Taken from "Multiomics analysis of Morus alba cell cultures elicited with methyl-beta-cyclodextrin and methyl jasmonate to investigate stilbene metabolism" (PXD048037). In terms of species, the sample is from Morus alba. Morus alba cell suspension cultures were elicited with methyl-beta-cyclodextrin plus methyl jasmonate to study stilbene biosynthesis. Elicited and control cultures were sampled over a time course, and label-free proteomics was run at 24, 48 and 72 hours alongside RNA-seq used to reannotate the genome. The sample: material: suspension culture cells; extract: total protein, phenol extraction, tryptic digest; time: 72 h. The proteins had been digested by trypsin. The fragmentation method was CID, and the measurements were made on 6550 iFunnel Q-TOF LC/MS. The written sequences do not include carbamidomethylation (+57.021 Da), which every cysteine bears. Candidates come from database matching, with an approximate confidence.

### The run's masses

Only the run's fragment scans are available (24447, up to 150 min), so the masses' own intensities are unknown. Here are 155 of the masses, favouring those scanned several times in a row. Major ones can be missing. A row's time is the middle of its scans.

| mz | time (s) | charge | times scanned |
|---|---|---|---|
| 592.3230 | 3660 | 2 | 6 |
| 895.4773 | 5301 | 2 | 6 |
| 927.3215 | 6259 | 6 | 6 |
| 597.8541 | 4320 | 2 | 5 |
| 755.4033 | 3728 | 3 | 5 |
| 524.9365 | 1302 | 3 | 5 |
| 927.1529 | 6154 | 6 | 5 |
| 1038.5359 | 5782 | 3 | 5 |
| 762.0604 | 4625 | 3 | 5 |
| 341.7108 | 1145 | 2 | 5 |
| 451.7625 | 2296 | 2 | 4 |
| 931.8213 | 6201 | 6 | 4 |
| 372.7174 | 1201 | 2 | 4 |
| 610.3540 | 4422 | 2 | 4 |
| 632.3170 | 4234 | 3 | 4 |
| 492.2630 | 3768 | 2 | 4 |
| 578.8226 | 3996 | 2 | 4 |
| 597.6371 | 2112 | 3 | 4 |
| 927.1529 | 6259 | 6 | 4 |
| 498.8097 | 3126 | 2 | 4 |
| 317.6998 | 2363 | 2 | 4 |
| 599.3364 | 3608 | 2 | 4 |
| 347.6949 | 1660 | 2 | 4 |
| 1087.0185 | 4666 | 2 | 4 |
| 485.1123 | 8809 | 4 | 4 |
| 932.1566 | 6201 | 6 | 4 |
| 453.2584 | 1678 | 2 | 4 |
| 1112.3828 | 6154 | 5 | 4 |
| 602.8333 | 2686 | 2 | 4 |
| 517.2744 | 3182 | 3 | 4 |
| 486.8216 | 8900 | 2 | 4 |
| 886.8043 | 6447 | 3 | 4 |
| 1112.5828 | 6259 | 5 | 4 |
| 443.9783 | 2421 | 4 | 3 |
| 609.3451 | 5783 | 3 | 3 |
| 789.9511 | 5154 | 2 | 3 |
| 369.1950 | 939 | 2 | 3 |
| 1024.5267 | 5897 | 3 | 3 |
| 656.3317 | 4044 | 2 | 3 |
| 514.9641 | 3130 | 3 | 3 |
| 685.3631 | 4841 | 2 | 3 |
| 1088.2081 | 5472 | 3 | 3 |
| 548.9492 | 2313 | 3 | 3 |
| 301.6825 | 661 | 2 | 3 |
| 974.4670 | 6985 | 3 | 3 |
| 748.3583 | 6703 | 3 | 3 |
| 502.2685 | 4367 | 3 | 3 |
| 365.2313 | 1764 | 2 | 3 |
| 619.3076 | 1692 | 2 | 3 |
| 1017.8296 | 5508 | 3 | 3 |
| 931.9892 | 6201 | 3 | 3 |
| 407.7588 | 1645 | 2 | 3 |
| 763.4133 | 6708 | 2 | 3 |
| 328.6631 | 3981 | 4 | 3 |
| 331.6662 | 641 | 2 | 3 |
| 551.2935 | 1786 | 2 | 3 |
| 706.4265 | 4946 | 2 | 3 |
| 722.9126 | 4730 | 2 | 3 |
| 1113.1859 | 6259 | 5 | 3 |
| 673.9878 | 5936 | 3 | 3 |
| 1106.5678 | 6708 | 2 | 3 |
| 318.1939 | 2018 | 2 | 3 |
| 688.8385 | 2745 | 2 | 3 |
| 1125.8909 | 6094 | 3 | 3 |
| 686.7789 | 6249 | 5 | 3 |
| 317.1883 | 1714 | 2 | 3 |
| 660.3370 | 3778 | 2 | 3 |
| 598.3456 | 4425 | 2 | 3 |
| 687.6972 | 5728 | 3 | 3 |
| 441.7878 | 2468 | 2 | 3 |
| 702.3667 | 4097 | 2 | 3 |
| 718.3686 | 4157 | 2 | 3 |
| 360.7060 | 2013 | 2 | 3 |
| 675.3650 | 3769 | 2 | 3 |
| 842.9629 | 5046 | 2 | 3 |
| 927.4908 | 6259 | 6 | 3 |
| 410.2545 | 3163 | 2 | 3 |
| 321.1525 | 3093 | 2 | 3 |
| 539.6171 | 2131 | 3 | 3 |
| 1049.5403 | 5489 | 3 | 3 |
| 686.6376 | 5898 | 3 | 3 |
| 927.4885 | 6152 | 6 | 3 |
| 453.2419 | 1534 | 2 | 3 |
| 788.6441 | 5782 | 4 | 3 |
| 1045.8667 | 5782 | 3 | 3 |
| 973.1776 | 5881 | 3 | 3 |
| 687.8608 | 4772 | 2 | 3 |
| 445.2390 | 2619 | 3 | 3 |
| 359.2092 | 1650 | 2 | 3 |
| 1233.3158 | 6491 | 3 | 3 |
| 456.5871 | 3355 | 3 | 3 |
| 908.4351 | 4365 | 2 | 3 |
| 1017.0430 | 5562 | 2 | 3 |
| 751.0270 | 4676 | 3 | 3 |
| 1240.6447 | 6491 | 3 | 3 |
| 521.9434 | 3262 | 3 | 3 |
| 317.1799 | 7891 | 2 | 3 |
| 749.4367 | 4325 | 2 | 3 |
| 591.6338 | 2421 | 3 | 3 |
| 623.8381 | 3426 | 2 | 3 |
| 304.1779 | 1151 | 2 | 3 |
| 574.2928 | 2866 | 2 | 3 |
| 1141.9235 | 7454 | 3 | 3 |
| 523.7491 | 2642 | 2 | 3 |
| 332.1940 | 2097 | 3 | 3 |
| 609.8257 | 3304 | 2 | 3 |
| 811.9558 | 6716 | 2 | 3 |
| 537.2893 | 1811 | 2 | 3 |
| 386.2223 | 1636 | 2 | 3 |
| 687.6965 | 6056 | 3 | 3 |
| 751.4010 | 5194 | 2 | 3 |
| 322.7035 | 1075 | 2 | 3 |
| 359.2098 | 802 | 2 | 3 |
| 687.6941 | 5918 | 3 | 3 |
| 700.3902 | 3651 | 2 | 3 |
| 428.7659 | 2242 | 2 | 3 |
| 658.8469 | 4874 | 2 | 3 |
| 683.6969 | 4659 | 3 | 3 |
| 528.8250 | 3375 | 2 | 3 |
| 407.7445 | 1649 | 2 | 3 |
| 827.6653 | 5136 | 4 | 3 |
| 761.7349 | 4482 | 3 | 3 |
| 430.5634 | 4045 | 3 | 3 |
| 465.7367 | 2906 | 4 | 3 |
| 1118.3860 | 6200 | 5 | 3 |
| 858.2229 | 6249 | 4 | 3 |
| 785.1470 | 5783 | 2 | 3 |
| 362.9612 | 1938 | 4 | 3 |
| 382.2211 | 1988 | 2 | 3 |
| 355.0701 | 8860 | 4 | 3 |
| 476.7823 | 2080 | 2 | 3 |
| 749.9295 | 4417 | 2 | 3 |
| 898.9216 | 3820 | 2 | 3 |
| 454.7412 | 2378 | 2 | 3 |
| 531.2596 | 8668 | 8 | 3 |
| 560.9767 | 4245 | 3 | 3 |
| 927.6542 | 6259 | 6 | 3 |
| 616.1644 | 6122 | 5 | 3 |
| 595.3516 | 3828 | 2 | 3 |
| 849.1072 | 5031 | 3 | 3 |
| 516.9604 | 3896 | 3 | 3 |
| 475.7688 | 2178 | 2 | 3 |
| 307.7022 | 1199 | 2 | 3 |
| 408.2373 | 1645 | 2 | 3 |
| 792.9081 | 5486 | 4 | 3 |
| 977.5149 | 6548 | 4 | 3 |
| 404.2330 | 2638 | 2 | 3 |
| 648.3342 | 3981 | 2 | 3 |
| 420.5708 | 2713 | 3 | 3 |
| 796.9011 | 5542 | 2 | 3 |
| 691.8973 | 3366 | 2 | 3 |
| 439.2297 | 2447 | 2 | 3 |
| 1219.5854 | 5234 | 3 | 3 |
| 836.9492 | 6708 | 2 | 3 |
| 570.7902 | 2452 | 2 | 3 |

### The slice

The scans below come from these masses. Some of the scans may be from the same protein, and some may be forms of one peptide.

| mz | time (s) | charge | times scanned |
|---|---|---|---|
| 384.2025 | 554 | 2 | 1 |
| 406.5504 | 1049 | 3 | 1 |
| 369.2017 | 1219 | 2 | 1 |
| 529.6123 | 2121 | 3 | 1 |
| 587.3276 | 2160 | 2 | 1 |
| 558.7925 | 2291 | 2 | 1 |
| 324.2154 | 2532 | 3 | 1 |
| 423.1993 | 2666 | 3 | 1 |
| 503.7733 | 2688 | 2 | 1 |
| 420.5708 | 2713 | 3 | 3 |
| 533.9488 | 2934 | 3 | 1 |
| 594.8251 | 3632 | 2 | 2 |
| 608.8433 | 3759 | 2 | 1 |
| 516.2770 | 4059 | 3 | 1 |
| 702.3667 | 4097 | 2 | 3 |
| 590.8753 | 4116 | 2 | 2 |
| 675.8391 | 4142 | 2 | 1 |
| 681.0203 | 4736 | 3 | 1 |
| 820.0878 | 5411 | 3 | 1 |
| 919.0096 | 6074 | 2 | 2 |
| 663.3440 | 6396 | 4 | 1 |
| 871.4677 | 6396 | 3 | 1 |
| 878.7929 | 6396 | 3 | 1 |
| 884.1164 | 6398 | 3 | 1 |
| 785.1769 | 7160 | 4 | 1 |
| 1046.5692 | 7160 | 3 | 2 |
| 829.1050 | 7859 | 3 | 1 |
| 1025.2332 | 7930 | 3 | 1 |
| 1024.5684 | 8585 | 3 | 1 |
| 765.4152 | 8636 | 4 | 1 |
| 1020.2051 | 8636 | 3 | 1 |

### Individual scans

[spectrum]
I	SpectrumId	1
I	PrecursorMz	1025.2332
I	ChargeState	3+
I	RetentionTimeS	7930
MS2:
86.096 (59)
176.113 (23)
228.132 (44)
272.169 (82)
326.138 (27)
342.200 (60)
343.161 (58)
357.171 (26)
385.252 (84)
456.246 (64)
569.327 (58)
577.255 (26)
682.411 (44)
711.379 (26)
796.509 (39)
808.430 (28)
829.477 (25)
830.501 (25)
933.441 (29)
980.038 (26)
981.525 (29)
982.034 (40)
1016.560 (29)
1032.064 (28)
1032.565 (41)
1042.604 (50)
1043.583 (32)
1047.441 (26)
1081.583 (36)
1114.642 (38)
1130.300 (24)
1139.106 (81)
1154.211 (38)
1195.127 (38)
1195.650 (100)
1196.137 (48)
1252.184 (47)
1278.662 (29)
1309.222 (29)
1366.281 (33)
Shortlist:
1. NLN(+0.98)LNLNLCFTKIKLPLMFSQSPPIR with an M+1 precursor, 35%
2. N(+0.98)LNLNLNLCFTKIKLPLMFSQSPPIR with an M+1 precursor, 5%
3. none of these, 60%
Fragment assignments (best match): 86.096: imm L/I; 228.132: b2; 326.138: b3-NH3; 342.200: LN(+0.98)L internal; 343.161: b3; 385.252: y3; 456.246: b4; 569.327: y5; 1195.650: y20++; 1252.184: y21++; 1309.222: y22++

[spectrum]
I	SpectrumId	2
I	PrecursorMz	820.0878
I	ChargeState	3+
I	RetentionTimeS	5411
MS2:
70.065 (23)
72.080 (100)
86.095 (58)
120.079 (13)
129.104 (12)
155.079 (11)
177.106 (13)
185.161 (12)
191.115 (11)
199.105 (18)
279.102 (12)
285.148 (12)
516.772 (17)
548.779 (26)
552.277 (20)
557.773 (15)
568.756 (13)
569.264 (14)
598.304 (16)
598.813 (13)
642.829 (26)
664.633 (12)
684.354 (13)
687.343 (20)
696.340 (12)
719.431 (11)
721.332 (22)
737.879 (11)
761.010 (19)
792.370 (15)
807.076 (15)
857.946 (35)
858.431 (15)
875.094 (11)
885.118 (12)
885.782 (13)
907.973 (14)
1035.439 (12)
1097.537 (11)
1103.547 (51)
Shortlist:
1. WTVQQAAELSVAAPTIAASLDCR, 60%
2. none of these, 40%
Fragment assignments: 70.065: imm P; 72.080: imm V; 86.095: imm L/I; 552.277: y10++; 696.340: b6-H2O; 721.332: y6; 792.370: y7; 1097.537: b10-NH3; 1103.547: y10

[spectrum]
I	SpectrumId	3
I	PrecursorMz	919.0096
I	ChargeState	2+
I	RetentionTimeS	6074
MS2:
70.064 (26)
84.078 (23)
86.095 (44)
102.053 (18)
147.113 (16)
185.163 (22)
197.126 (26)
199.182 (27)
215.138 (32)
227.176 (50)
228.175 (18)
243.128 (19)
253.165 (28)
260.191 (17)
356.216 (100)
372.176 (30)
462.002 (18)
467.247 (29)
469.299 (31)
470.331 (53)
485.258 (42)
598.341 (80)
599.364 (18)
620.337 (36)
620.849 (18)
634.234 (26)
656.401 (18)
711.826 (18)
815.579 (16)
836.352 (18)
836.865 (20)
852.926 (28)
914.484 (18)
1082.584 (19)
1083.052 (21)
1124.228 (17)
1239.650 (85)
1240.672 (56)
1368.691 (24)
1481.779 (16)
Shortlist:
1. LIELEPEDLEWPLLK, 99%
Fragment assignments: 70.064: imm P; 86.095: imm L/I; 147.113: y1; 199.182: a2; 227.176: b2; 260.191: y2; 356.216: b3; 372.176: ELE internal; 469.299: b4; 470.331: y4; 485.258: IELE internal; 598.341: b5; 620.337: y10++; 656.401: y5; 1239.650: y10; 1368.691: y11; 1481.779: y12

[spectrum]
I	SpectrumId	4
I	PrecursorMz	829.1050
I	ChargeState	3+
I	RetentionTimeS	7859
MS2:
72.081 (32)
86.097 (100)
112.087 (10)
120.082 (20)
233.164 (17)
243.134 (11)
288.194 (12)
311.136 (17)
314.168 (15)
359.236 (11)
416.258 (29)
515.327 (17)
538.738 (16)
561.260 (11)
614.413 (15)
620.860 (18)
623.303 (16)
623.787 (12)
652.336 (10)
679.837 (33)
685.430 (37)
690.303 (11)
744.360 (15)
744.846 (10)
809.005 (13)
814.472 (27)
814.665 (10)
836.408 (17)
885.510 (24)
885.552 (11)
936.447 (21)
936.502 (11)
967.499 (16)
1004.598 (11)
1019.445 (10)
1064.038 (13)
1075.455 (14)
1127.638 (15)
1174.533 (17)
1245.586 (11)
Shortlist:
1. LGASTMEAQEGVAIEIAEAVVGALR, 99%
Fragment assignments: 72.081: imm V; 86.097: imm L/I; 112.087: imm R-NH3; 243.134: IE internal; 314.168: AIE internal; 359.236: y3; 416.258: y4; 515.327: y5; 561.260: b6; 620.860: y12++; 685.430: y7; 690.303: b7; 814.472: y8; 885.510: y9; 1075.455: b11; 1127.638: y11; 1174.533: b12; 1245.586: b13

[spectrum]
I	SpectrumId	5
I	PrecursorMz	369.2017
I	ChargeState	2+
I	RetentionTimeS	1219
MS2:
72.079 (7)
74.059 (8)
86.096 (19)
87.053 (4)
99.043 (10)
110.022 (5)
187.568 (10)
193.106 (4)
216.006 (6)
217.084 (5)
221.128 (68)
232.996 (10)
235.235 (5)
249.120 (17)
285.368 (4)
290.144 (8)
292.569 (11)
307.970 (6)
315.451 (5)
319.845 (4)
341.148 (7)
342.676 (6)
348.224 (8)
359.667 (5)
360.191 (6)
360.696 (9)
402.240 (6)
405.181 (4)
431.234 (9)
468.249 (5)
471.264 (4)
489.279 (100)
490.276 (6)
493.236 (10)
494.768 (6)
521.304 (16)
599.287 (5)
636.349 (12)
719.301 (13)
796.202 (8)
Shortlist:
1. TFGSGLR, 60%
2. none of these, 40%
Fragment assignments: 74.059: a1; 86.096: imm L/I; 221.128: a2; 249.120: b2; 360.191: precursor-H2O++; 471.264: y5-H2O; 489.279: y5; 636.349: y6

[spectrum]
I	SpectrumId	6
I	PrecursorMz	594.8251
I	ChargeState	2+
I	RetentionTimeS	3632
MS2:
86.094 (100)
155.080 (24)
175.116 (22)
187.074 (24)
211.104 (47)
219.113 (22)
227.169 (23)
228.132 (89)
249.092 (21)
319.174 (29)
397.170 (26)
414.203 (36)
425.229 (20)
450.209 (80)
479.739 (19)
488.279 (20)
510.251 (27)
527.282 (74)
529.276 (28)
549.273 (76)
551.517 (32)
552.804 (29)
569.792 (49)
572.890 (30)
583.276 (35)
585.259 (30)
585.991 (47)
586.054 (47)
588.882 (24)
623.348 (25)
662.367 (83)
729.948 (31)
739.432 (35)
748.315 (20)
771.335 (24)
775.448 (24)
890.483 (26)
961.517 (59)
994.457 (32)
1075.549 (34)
Shortlist:
1. LNADLLVMGSR, 99%
Fragment assignments: 86.094: imm L/I; 175.116: y1; 211.104: b2-NH3; 228.132: b2; 319.174: y3; 397.170: b4-NH3; 414.203: b4; 450.209: y4; 510.251: b5-NH3; 527.282: b5; 529.276: y10-H2O++; 549.273: y5; 623.348: b6-NH3; 662.367: y6; 739.432: b7; 775.448: y7; 890.483: y8; 961.517: y9; 1075.549: y10

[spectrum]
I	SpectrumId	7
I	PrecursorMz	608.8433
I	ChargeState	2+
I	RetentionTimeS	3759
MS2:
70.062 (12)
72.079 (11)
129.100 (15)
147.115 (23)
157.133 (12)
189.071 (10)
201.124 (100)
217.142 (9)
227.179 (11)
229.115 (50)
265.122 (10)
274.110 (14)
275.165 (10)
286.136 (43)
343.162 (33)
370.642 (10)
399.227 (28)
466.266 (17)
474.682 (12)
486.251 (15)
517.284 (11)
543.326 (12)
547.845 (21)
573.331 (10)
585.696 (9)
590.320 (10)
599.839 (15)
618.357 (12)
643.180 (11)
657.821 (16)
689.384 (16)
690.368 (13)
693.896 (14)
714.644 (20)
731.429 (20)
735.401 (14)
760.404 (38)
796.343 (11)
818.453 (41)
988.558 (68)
Shortlist:
1. DIGLSITELQK, 75%
2. none of these, 25%
Fragment assignments: 129.100: y1-H2O; 147.115: y1; 201.124: a2; 229.115: b2; 275.165: y2; 286.136: b3; 399.227: b4; 466.266: y8++; 486.251: b5; 517.284: y4; 599.839: precursor-H2O++; 731.429: y6; 818.453: y7; 988.558: y9

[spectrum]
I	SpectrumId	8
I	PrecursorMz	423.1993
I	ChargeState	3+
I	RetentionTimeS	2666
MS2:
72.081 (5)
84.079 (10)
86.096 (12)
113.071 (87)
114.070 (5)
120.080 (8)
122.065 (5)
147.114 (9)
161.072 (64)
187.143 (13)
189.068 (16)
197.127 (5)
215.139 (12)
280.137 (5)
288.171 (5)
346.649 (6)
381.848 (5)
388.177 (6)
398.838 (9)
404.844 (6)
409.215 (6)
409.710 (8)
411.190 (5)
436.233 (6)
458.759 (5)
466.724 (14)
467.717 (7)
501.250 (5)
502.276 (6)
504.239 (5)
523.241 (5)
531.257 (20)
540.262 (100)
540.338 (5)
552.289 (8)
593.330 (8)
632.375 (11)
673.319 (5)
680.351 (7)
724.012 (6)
Shortlist:
1. GMFDHSTITMK, 99%
Fragment assignments: 86.096: imm L/I; 120.080: imm F; 147.114: y1; 161.072: a2; 187.143: TI-CO internal; 189.068: b2; 197.127: TI-H2O internal; 215.139: TI internal; 409.215: y7++; 466.724: y8++; 531.257: y9-H2O++; 540.262: y9++; 593.330: y5; 680.351: y6

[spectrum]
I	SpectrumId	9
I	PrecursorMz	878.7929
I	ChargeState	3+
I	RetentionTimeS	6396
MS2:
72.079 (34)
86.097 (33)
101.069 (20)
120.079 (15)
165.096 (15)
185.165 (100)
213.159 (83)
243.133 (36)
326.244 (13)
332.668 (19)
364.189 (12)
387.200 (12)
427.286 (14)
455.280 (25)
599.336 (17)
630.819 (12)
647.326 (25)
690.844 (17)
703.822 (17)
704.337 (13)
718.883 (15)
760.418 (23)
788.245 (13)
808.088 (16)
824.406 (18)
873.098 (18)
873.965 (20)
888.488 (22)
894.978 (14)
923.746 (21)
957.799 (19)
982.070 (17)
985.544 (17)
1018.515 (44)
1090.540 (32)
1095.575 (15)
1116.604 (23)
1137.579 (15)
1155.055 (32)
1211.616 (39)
Shortlist:
1. VILEGSPESPLDFIQVQIANVESK with a sodium ion in place of a proton (+21.982 Da); the site is not settled, 40%
2. none of these, 60%
Fragment assignments: 72.079: imm V; 86.097: imm L/I; 120.079: imm F; 185.165: a2; 213.159: b2; 243.133: LE internal; 326.244: b3; 455.280: b4; 599.336: b6; 647.326: y6; 760.418: y7; 888.488: y8; 1018.515: y18++; 1090.540: y20++; 1155.055: y21++; 1211.616: y22++

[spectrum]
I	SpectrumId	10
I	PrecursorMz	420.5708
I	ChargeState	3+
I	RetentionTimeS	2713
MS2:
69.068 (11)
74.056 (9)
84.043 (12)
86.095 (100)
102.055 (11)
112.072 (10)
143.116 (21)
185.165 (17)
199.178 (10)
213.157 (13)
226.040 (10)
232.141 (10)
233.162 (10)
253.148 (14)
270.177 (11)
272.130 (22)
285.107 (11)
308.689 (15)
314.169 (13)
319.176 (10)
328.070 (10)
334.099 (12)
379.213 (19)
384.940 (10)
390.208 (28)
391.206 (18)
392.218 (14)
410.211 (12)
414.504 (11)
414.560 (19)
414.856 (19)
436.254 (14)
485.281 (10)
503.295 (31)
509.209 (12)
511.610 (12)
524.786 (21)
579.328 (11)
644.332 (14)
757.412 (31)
Shortlist:
1. GKDITELIASGR, 90%
Fragment assignments: 86.095: imm L/I; 102.055: imm E; 232.141: y2; 308.689: y6++; 319.176: y3; 379.213: b7++; 390.208: y4; 414.560: precursor-H2O+++; 485.281: y5-H2O; 503.295: y5; 644.332: b6; 757.412: b7

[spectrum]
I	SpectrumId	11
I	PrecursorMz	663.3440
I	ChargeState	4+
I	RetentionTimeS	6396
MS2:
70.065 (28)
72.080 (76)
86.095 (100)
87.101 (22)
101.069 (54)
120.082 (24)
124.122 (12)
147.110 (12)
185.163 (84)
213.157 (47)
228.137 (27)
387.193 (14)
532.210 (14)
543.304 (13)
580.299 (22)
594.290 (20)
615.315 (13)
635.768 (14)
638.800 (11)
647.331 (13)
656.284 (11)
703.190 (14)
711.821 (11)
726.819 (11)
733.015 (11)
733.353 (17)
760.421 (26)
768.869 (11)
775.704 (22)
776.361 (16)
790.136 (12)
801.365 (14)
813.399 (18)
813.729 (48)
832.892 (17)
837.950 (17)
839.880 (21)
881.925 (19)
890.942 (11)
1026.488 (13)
Shortlist:
1. VILEGSPESPLDFIQVQIANVESK, carrying a potassium ion in place of a proton (+37.956 Da) at an undetermined site, 40%
2. none of these, 60%
Fragment assignments: 70.065: imm P; 72.080: imm V; 86.095: imm L/I; 120.082: imm F; 185.163: a2; 213.157: b2; 228.137: QV internal; 647.331: y6; 760.421: y7; 1026.488: y18++

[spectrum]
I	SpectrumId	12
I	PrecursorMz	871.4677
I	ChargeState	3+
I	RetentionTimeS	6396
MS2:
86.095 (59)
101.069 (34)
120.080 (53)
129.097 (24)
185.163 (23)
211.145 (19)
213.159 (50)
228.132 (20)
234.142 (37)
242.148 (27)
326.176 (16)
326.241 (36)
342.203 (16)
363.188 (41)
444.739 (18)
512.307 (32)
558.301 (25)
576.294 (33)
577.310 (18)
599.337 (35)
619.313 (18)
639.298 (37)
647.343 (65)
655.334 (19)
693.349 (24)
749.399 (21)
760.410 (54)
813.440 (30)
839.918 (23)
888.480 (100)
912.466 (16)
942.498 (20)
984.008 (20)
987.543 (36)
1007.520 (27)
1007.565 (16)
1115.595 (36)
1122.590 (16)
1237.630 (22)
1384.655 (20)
Shortlist:
1. VILEGSPESPLDFIQVQIANVESK, 99%
Fragment assignments: 86.095: imm L/I; 101.069: imm Q; 120.080: imm F; 185.163: a2; 211.145: PL internal; 213.159: b2; 228.132: QV internal; 234.142: y2; 242.148: IQ internal; 326.241: b3; 363.188: y3; 444.739: y8++; 512.307: b5; 558.301: y10++; 576.294: y5; 599.337: b6; 639.298: PESPLD internal; 647.343: y6; 760.410: y7; 888.480: y8; 912.466: b9; 987.543: y9; 1007.520: y18++; 1115.595: y10; 1122.590: b11; 1237.630: b12

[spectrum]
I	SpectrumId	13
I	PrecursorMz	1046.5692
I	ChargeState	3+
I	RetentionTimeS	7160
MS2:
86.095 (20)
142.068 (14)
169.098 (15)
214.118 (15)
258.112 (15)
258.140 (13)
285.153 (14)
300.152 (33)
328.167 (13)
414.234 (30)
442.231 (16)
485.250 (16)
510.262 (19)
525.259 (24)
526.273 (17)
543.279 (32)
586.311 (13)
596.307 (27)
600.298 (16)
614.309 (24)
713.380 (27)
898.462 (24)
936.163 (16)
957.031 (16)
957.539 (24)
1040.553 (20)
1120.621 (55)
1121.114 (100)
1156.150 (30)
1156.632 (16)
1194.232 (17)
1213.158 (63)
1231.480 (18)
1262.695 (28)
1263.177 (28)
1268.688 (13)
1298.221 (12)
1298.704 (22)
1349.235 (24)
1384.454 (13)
Shortlist:
1. GELAATAVNAPMVPAEVLTELKPFVELAEK, 90%
Fragment assignments: 86.095: imm L/I; 169.098: AP internal; 214.118: VN internal; 300.152: b3; 328.167: PMV internal; 414.234: a5; 442.231: b5; 525.259: b6-H2O; 543.279: b6; 596.307: b7-H2O; 614.309: b7; 713.380: b8; 898.462: b10; 957.031: y17++; 957.539: y17++ isotope; 1040.553: precursor-H2O+++; 1120.621: y20++; 1121.114: y20++ isotope; 1156.150: y21++; 1213.158: y22++; 1262.695: y23++; 1298.221: y24++

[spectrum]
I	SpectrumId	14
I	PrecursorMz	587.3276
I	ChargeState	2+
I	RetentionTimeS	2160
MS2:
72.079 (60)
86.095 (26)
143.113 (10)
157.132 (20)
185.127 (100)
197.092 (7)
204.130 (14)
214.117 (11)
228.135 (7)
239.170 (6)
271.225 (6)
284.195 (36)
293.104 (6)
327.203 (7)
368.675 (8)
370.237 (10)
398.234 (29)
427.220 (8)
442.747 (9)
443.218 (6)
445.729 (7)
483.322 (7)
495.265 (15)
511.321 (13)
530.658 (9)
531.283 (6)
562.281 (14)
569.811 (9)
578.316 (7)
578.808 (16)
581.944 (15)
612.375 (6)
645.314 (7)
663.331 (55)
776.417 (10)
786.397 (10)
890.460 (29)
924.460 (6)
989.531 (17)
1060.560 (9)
Shortlist:
1. LAVNITTEQGK, 99%
Fragment assignments: 72.079: imm V; 86.095: imm L/I; 157.132: a2; 185.127: b2; 214.117: VN internal; 228.135: NI internal; 284.195: b3; 327.203: VNI internal; 398.234: b4; 443.218: y4-H2O; 445.729: y8++; 495.265: y9++; 511.321: b5; 562.281: y5; 578.316: precursor-H2O++; 578.808: precursor-NH3++; 612.375: b6; 645.314: y6-H2O; 663.331: y6; 776.417: y7; 890.460: y8; 989.531: y9; 1060.560: y10

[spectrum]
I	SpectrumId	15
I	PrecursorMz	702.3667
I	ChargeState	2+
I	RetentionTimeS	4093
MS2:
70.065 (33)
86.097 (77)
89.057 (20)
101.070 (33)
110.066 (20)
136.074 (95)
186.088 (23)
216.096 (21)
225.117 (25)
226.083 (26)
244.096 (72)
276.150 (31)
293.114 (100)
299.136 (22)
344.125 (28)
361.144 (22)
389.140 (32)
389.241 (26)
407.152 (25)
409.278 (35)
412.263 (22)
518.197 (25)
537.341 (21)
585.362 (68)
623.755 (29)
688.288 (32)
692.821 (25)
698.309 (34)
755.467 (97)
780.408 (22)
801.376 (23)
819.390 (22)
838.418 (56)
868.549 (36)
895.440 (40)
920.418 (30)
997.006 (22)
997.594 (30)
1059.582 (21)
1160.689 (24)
Shortlist:
1. ENYELGLPVIEK, 90%
Fragment assignments: 70.065: imm P; 86.097: imm L/I; 136.074: imm Y; 216.096: a2; 226.083: b2-H2O; 244.096: b2; 293.114: YE internal; 389.241: y3; 407.152: b3; 585.362: y5; 688.288: b6-H2O; 755.467: y7; 801.376: b7-H2O; 819.390: b7; 868.549: y8; 997.594: y9

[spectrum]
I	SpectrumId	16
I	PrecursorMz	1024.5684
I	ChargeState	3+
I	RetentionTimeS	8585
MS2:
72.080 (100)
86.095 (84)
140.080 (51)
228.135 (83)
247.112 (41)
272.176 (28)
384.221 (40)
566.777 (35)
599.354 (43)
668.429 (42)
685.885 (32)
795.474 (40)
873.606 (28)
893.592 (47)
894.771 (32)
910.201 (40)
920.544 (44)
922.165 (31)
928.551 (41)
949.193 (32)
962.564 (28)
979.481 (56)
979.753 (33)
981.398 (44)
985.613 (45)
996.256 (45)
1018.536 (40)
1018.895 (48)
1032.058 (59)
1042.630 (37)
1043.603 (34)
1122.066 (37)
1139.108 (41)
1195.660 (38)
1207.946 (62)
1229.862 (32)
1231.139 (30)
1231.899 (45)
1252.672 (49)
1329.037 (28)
Shortlist:
1. NLNLNLNLCFTKIKLPLMFSQSPPIR, 25%
2. none of these, 75%
Fragment assignments: 86.095: imm L/I; 228.135: b2; 928.551: y16++; 1018.895: precursor-NH3+++; 1195.660: y20++

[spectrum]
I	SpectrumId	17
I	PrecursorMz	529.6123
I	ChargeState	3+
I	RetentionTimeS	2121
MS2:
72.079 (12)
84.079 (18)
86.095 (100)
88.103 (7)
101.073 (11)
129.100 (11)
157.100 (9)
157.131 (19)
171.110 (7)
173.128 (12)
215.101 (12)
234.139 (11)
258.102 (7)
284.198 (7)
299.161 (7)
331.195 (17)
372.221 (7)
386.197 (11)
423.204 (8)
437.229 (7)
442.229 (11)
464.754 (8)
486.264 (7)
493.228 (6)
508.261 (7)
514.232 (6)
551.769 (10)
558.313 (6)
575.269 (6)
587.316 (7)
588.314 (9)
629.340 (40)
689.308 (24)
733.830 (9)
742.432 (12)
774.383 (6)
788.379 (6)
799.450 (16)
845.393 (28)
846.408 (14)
Shortlist:
1. KQAVMAIGVDDQPSK, 90%
Fragment assignments: 72.079: imm V; 86.095: imm L/I; 157.100: y3-H2O++; 215.101: VD internal; 331.195: y3; 423.204: y8++; 442.229: y4-NH3; 558.313: b5; 629.340: b6; 689.308: y6; 742.432: b7; 788.379: y7; 799.450: b8; 845.393: y8

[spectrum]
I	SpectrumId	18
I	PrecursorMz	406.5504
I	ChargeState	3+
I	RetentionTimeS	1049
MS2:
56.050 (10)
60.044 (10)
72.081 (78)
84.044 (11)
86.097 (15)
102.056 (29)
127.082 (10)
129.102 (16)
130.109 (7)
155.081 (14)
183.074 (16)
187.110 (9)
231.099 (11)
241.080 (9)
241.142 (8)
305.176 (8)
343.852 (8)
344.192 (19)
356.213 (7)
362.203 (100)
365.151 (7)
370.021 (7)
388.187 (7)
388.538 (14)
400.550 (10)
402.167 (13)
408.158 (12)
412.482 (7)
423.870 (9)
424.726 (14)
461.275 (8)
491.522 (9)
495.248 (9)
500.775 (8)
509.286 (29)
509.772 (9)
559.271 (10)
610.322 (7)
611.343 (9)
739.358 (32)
Shortlist:
1. EAGLKEEVGSAK, 90%
Fragment assignments: 60.044: imm S; 72.081: imm V; 84.044: imm E-H2O; 86.097: imm L/I; 102.056: a1; 129.102: y1-H2O; 183.074: b2-H2O; 241.142: b5-H2O++; 305.176: y3; 344.192: y4-H2O; 362.203: y4; 400.550: precursor-H2O+++; 461.275: y5; 500.775: y10-NH3++; 509.286: y10++; 610.322: b6-H2O; 739.358: b7-H2O

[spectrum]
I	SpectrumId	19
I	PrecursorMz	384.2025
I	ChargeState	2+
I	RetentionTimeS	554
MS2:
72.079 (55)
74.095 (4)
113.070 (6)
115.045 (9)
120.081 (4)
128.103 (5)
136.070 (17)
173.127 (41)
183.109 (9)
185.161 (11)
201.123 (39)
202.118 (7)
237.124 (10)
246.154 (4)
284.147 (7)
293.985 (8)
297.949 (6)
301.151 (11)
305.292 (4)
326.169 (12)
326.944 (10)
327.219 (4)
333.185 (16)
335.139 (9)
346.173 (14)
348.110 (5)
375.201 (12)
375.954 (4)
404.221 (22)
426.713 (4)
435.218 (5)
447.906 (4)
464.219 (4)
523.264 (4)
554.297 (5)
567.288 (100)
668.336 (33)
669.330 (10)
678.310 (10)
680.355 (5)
Shortlist:
1. VTYASAR, 90%
Fragment assignments: 72.079: imm V; 173.127: a2; 183.109: b2-H2O; 201.123: b2; 246.154: y2; 284.147: y5++; 333.185: y3; 346.173: b3-H2O; 375.201: precursor-H2O++; 404.221: y4; 435.218: b4; 567.288: y5; 668.336: y6

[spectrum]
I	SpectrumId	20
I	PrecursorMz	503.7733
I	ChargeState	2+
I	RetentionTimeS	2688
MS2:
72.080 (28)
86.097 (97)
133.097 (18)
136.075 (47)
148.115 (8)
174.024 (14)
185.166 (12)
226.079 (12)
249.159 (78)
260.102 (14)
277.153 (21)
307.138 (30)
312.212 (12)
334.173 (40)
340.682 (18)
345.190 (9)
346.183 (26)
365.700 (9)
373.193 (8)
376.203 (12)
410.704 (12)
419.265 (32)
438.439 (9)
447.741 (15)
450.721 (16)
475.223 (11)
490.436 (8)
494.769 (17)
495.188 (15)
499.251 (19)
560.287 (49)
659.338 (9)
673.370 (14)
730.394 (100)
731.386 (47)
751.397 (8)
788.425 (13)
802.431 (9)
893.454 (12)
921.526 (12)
Shortlist:
1. LYGLGPVCK, 99%
Fragment assignments: 72.080: imm V; 86.097: imm L/I; 136.075: imm Y; 249.159: a2; 277.153: b2; 307.138: y2; 334.173: b3; 365.700: y7++; 494.769: precursor-H2O++; 560.287: y5; 673.370: y6; 730.394: y7; 893.454: y8

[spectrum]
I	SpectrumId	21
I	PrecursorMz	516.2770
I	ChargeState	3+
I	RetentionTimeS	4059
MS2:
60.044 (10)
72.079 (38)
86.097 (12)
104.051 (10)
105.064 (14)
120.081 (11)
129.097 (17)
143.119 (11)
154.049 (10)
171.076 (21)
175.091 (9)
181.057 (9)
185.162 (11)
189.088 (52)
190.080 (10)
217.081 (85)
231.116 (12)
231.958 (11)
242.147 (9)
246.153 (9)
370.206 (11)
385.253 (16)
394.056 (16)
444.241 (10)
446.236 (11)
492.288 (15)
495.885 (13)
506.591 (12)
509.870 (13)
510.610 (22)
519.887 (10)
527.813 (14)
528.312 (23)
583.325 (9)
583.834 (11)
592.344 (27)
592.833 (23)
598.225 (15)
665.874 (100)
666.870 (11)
Shortlist:
1. SEFEAILEKDPLR, 90%
Fragment assignments: 60.044: a1; 86.097: imm L/I; 120.081: imm F; 189.088: a2; 217.081: b2; 370.206: y6-H2O++; 385.253: y3; 492.288: y8++; 510.610: precursor-NH3+++; 527.813: y9++; 583.325: y10-H2O++; 583.834: y10-NH3++; 592.344: y10++; 665.874: y11++

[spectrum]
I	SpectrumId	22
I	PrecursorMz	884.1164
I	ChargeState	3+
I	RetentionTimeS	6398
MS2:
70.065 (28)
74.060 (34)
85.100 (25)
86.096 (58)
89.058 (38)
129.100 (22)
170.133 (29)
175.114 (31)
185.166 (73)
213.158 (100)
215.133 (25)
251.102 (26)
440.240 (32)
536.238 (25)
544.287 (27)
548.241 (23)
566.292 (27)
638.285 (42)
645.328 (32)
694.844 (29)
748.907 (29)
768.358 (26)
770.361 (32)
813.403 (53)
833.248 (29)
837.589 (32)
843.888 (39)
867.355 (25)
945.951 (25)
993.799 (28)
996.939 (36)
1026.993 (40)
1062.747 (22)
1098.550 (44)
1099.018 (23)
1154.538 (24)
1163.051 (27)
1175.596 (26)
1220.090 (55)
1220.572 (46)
Shortlist: unassigned

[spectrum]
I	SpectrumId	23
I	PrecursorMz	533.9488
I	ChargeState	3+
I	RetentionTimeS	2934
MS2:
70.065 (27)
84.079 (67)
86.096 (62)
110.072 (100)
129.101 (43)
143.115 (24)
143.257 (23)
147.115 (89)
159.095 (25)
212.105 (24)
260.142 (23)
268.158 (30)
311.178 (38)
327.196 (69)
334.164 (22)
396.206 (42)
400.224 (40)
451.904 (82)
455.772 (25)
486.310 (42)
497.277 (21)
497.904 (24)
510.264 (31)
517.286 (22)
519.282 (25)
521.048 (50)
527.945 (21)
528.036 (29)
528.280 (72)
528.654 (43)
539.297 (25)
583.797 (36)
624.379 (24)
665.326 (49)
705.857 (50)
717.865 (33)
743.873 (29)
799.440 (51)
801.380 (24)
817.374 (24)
Shortlist:
1. IDRPGLFHTEWTK, 99%
Fragment assignments: 70.065: imm P; 84.079: imm K-NH3; 86.096: imm L/I; 110.072: imm H; 129.101: y1-H2O; 147.115: y1; 159.095: imm W; 400.224: b7++; 519.282: b9++; 527.945: precursor-H2O+++; 528.280: precursor-NH3+++; 539.297: b5; 583.797: b10++; 743.873: y12++; 799.440: b7; 801.380: y6

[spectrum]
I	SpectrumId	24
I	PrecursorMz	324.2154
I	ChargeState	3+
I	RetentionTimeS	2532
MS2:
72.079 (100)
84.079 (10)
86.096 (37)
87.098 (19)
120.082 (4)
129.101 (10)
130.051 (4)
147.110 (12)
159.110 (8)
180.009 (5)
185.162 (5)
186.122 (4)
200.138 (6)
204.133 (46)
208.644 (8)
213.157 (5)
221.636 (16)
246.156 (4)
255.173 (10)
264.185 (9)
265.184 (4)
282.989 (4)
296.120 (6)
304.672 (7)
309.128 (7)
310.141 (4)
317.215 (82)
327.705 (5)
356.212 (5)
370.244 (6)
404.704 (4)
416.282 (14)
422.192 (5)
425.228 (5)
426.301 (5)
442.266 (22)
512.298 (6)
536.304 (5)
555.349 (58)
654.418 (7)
Shortlist:
1. AKIEIVLGK, 99%
Fragment assignments: 72.079: imm V; 84.079: imm K-NH3; 86.096: imm L/I; 129.101: y1-H2O; 147.110: y1; 159.110: y3++; 185.162: IV-CO internal; 186.122: y2-H2O; 200.138: b2; 204.133: y2; 208.644: y4++; 213.157: IV internal; 221.636: b4++; 265.184: y5++; 317.215: y3; 327.705: b6++; 356.212: IEI internal; 416.282: y4; 425.228: b4-NH3; 442.266: b4; 555.349: b5; 654.418: b6

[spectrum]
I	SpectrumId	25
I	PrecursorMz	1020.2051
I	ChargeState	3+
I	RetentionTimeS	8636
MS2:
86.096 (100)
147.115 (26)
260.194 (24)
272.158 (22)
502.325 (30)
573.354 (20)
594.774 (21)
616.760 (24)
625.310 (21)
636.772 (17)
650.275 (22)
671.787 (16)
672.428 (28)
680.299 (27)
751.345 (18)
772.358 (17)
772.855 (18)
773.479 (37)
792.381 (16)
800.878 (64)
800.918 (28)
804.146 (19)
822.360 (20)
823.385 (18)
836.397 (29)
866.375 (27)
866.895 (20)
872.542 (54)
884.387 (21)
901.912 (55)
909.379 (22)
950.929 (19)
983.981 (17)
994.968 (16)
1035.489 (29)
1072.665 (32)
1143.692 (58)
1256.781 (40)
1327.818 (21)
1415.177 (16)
Shortlist:
1. YMQQHNEVELSALGMAIATVVTVAEILK, 99%
Fragment assignments: 86.096: imm L/I; 147.115: y1; 260.194: y2; 272.158: LSA internal; 502.325: y4; 573.354: y5; 671.787: b11-NH3++; 672.428: y6; 680.299: b11++; 772.358: b13++; 772.855: b13++ isotope; 773.479: y7; 800.878: b14++; 872.542: y8; 901.912: b16++; 1035.489: b19-H2O++; 1072.665: y10; 1143.692: y11; 1256.781: y12; 1327.818: y13

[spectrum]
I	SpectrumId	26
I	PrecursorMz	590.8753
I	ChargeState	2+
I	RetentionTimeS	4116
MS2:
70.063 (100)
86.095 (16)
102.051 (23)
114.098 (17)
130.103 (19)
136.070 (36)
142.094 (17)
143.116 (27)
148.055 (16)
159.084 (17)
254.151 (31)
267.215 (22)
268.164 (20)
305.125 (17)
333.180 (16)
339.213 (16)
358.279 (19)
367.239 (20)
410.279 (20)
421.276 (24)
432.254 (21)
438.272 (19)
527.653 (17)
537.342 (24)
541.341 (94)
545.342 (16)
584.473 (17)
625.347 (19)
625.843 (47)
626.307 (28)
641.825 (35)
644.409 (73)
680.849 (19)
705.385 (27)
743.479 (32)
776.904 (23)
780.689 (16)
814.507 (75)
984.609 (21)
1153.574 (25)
Shortlist:
1. VPGLAVVIVGTR, 99%
Fragment assignments: 70.063: imm P; 86.095: imm L/I; 254.151: b3; 268.164: PGL internal; 367.239: b4; 410.279: a5; 432.254: y4; 438.272: b5; 537.342: b6; 541.341: y11++; 545.342: y5; 644.409: y6; 743.479: y7; 814.507: y8; 984.609: y10

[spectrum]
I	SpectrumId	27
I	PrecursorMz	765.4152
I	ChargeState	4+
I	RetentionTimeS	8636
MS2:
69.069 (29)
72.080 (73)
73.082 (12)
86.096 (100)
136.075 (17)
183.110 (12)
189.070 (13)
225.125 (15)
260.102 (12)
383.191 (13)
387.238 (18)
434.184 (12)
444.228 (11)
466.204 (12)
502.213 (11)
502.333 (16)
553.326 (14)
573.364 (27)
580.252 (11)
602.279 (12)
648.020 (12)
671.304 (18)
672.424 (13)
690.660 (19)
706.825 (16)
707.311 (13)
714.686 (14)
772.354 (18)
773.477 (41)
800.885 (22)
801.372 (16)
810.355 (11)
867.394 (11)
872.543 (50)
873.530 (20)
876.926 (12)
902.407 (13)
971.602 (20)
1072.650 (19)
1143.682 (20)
The same neutral mass as scan 25, in a different charge state and at about the same time. Shared peaks include scan 25's b14++, y4, y5, y6, y7, y8, y10 and y11.
Shortlist:
1. YMQQHNEVELSALGMAIATVVTVAEILK, 90%
Fragment assignments: 72.080: imm V; 73.082: imm V isotope; 86.096: imm L/I; 136.075: imm Y; 189.070: GM internal; 387.238: y7++; 502.333: y4; 573.364: y5; 580.252: b9++; 671.304: b11-H2O++; 672.424: y6; 706.825: b12-H2O++; 707.311: b12-NH3++; 772.354: b13++; 773.477: y7; 800.885: b14++; 872.543: y8; 971.602: y9; 1072.650: y10; 1143.682: y11

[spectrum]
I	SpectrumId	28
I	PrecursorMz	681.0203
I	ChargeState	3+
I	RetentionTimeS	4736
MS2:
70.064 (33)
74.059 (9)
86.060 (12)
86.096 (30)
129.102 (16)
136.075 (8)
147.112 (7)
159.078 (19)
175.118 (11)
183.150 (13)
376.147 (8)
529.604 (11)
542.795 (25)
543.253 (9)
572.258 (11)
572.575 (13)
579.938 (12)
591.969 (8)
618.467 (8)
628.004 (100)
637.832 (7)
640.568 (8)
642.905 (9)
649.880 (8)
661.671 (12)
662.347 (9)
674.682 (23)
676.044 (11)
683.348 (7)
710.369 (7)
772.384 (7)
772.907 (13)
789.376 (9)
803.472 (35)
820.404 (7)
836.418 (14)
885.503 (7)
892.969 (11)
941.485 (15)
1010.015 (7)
Shortlist:
1. GTPLQDQKPVEIWEMIR with an M+1 precursor, 50%
2. none of these, 50%
Fragment assignments: 70.064: imm P; 74.059: imm T; 86.096: imm L/I; 159.078: b2; 175.118: y1; 674.682: precursor-H2O+++; 772.384: y12++; 836.418: y13++; 892.969: y14++; 941.485: y15++

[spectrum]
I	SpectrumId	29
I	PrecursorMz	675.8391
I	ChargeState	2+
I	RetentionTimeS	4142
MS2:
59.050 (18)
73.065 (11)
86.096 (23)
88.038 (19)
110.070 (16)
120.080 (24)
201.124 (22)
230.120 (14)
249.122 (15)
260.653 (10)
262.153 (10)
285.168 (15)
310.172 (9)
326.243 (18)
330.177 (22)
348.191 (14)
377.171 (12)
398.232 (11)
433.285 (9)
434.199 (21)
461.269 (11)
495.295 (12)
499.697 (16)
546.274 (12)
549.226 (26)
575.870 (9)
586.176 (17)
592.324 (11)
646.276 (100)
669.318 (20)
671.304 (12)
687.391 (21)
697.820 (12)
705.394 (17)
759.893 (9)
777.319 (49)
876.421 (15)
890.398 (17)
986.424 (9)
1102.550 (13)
Shortlist: no confident match

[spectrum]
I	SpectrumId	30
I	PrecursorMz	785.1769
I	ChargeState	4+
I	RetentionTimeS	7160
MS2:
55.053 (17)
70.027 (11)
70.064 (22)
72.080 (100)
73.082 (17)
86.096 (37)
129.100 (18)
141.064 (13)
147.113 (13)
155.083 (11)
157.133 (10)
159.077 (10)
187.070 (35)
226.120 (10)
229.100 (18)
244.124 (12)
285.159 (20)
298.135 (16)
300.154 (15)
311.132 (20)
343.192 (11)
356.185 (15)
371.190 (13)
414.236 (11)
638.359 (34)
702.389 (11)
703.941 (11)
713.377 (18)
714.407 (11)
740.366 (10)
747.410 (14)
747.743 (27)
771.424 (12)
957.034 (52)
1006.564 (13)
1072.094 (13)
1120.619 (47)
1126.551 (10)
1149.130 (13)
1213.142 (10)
Same neutral mass as scan 13, in a different charge state and at about the same time. Recurring here: that scan's b3, b8, y17++, y20++ and y22++.
Shortlist:
1. GELAATAVNAPMVPAEVLTELKPFVELAEK, 90%
Fragment assignments: 70.064: imm P; 72.080: imm V; 73.082: imm V isotope; 86.096: imm L/I; 129.100: y1-H2O; 147.113: y1; 159.077: a2; 187.070: b2; 229.100: PM internal; 300.154: b3; 371.190: b4; 638.359: y17+++; 702.389: y12++; 713.377: b8; 747.410: y20+++; 747.743: y20+++ isotope; 957.034: y17++; 1006.564: y18++; 1072.094: y19++; 1120.619: y20++; 1126.551: b12; 1213.142: y22++

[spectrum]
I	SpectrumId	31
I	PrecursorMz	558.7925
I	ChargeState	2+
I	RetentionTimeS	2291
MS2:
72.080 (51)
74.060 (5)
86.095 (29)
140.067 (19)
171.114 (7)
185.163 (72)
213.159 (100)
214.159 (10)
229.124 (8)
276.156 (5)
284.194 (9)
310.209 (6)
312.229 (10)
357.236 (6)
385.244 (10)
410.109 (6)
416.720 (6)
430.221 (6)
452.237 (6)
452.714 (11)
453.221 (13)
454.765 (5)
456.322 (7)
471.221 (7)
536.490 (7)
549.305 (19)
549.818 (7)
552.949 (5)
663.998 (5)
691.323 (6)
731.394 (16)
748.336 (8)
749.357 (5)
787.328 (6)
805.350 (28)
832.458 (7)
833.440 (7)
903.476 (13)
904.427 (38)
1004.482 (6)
Shortlist:
1. IVVGGSENWR, 90%
Fragment assignments: 72.080: imm V; 86.095: imm L/I; 185.163: a2; 213.159: b2; 312.229: b3; 452.714: y8++; 691.323: y5; 748.336: y6; 805.350: y7; 904.427: y8

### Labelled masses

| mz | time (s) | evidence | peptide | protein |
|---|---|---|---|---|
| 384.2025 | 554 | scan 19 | VTYASAR | D-3-phosphoglycerate dehydrogenase (W9RY65) |
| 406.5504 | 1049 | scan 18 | EAGLKEEVGSAK | 6-phosphogluconate dehydrogenase, decarboxylating (W9S0V2) |
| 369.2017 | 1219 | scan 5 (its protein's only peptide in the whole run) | TFGSGLR (uncertain) | Nucleoporin Nup188 N-terminal domain-containing protein (W9R6T0), if the peptide is right (rests on one peptide) |
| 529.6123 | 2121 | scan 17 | KQAVMAIGVDDQPSK | D-3-phosphoglycerate dehydrogenase (W9RY65) |
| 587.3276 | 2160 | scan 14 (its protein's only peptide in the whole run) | LAVNITTEQGK | methylmalonate-semialdehyde dehydrogenase (CoA acylating) (W9SA81) (rests on one peptide) |
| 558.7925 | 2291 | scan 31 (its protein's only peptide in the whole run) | IVVGGSENWR | Phytocyanin domain-containing protein (W9S6D2) (rests on one peptide) |
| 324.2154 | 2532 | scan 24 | AKIEIVLGK | DNA/RNA-binding protein Alba-like domain-containing protein (W9QSY7) |
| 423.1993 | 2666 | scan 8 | GMFDHSTITMK | Caffeic acid 3-O-methyltransferase (W9RKB7) |
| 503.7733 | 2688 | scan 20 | LYGLGPVCK | Caffeic acid 3-O-methyltransferase (W9RKB7) |
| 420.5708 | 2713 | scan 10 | GKDITELIASGR | 60S acidic ribosomal protein P2B (W9QTA2) |
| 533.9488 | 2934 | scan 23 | IDRPGLFHTEWTK | 6-phosphogluconate dehydrogenase, decarboxylating (W9S0V2) |
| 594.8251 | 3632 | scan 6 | LNADLLVMGSR | Universal stress protein A-like protein (W9SLX9) |
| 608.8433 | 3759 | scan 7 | DIGLSITELQK (uncertain) | - |
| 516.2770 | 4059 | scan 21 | SEFEAILEKDPLR | Uncharacterized protein (W9RSV6) |
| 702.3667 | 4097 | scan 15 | ENYELGLPVIEK | Caffeoyl-CoA O-methyltransferase (W9S8U4) |
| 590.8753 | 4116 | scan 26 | VPGLAVVIVGTR | Bifunctional protein FolD (W9R8B6) |
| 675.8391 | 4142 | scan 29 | unknown | - |
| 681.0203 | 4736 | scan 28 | GTPLQDQKPVEIWEMIR with an M+1 precursor (only a guess) | biotin synthase (W9RFB7), if the peptide is right |
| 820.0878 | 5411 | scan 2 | WTVQQAAELSVAAPTIAASLDCR (uncertain) | 6-phosphogluconate dehydrogenase, decarboxylating (W9S0V2), if the peptide is right |
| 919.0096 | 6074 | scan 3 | LIELEPEDLEWPLLK | Uncharacterized protein (W9RSV6) |
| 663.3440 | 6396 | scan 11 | VILEGSPESPLDFIQVQIANVESK with a potassium ion in place of a proton (+37.956 Da) (unlocalised) (only a guess) | D-3-phosphoglycerate dehydrogenase (W9RY65), if the peptide is right |
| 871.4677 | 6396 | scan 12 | VILEGSPESPLDFIQVQIANVESK | D-3-phosphoglycerate dehydrogenase (W9RY65) |
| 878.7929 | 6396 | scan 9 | VILEGSPESPLDFIQVQIANVESK and a sodium ion in place of a proton (+21.982 Da), position not fixed by the fragments (only a guess) | D-3-phosphoglycerate dehydrogenase (W9RY65), if the peptide is right |
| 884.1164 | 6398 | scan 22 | unknown | - |
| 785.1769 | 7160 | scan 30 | GELAATAVNAPMVPAEVLTELKPFVELAEK | D-3-phosphoglycerate dehydrogenase (W9RY65) |
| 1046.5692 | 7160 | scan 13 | GELAATAVNAPMVPAEVLTELKPFVELAEK | D-3-phosphoglycerate dehydrogenase (W9RY65) |
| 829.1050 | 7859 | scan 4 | LGASTMEAQEGVAIEIAEAVVGALR | D-3-phosphoglycerate dehydrogenase (W9RY65) |
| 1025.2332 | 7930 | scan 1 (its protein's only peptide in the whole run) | NLN(+0.98)LNLNLCFTKIKLPLMFSQSPPIR with an M+1 precursor (only a guess) | Transcription repressor (W9QT84), if the peptide is right (rests on one peptide) |
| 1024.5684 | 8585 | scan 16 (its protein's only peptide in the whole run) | NLNLNLNLCFTKIKLPLMFSQSPPIR (only a guess) | Transcription repressor (W9QT84), if the peptide is right (rests on one peptide) |
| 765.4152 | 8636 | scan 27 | YMQQHNEVELSALGMAIATVVTVAEILK | DNA/RNA-binding protein Alba-like domain-containing protein (W9QSY7) |
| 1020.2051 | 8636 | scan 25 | YMQQHNEVELSALGMAIATVVTVAEILK | DNA/RNA-binding protein Alba-like domain-containing protein (W9QSY7) |

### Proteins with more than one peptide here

- Scans 3 and 21: 2 peptides of Uncharacterized protein (L484_008900, W9RSV6, Morus notabilis). These scans cover residues 152-166 and 181-193 of its 330 residues.
- Scans 4, 12, 13, 17, 19 and 30: 5 peptides of D-3-phosphoglycerate dehydrogenase (L484_027470, W9RY65, Morus notabilis). These scans cover residues 157-211, 231-237, 285-308 and 386-400 of its 420 residues. Scans 9 and 11 may belong here too.
- Scans 8 and 20: 2 peptides of Caffeic acid 3-O-methyltransferase (L484_002595, W9RKB7, Morus notabilis). These scans cover residues 105-113 and 179-189 of its 264 residues.
- Scans 18 and 23: 2 peptides of 6-phosphogluconate dehydrogenase, decarboxylating (L484_012090, W9S0V2, Morus notabilis). These scans cover residues 312-323 and 470-482 of its 495 residues. Scan 2 may belong here too.
- Scans 24, 25 and 27: 2 peptides of DNA/RNA-binding protein Alba-like domain-containing protein (L484_022390, W9QSY7, Morus notabilis). These scans cover residues 43-70 and 99-107 of its 131 residues.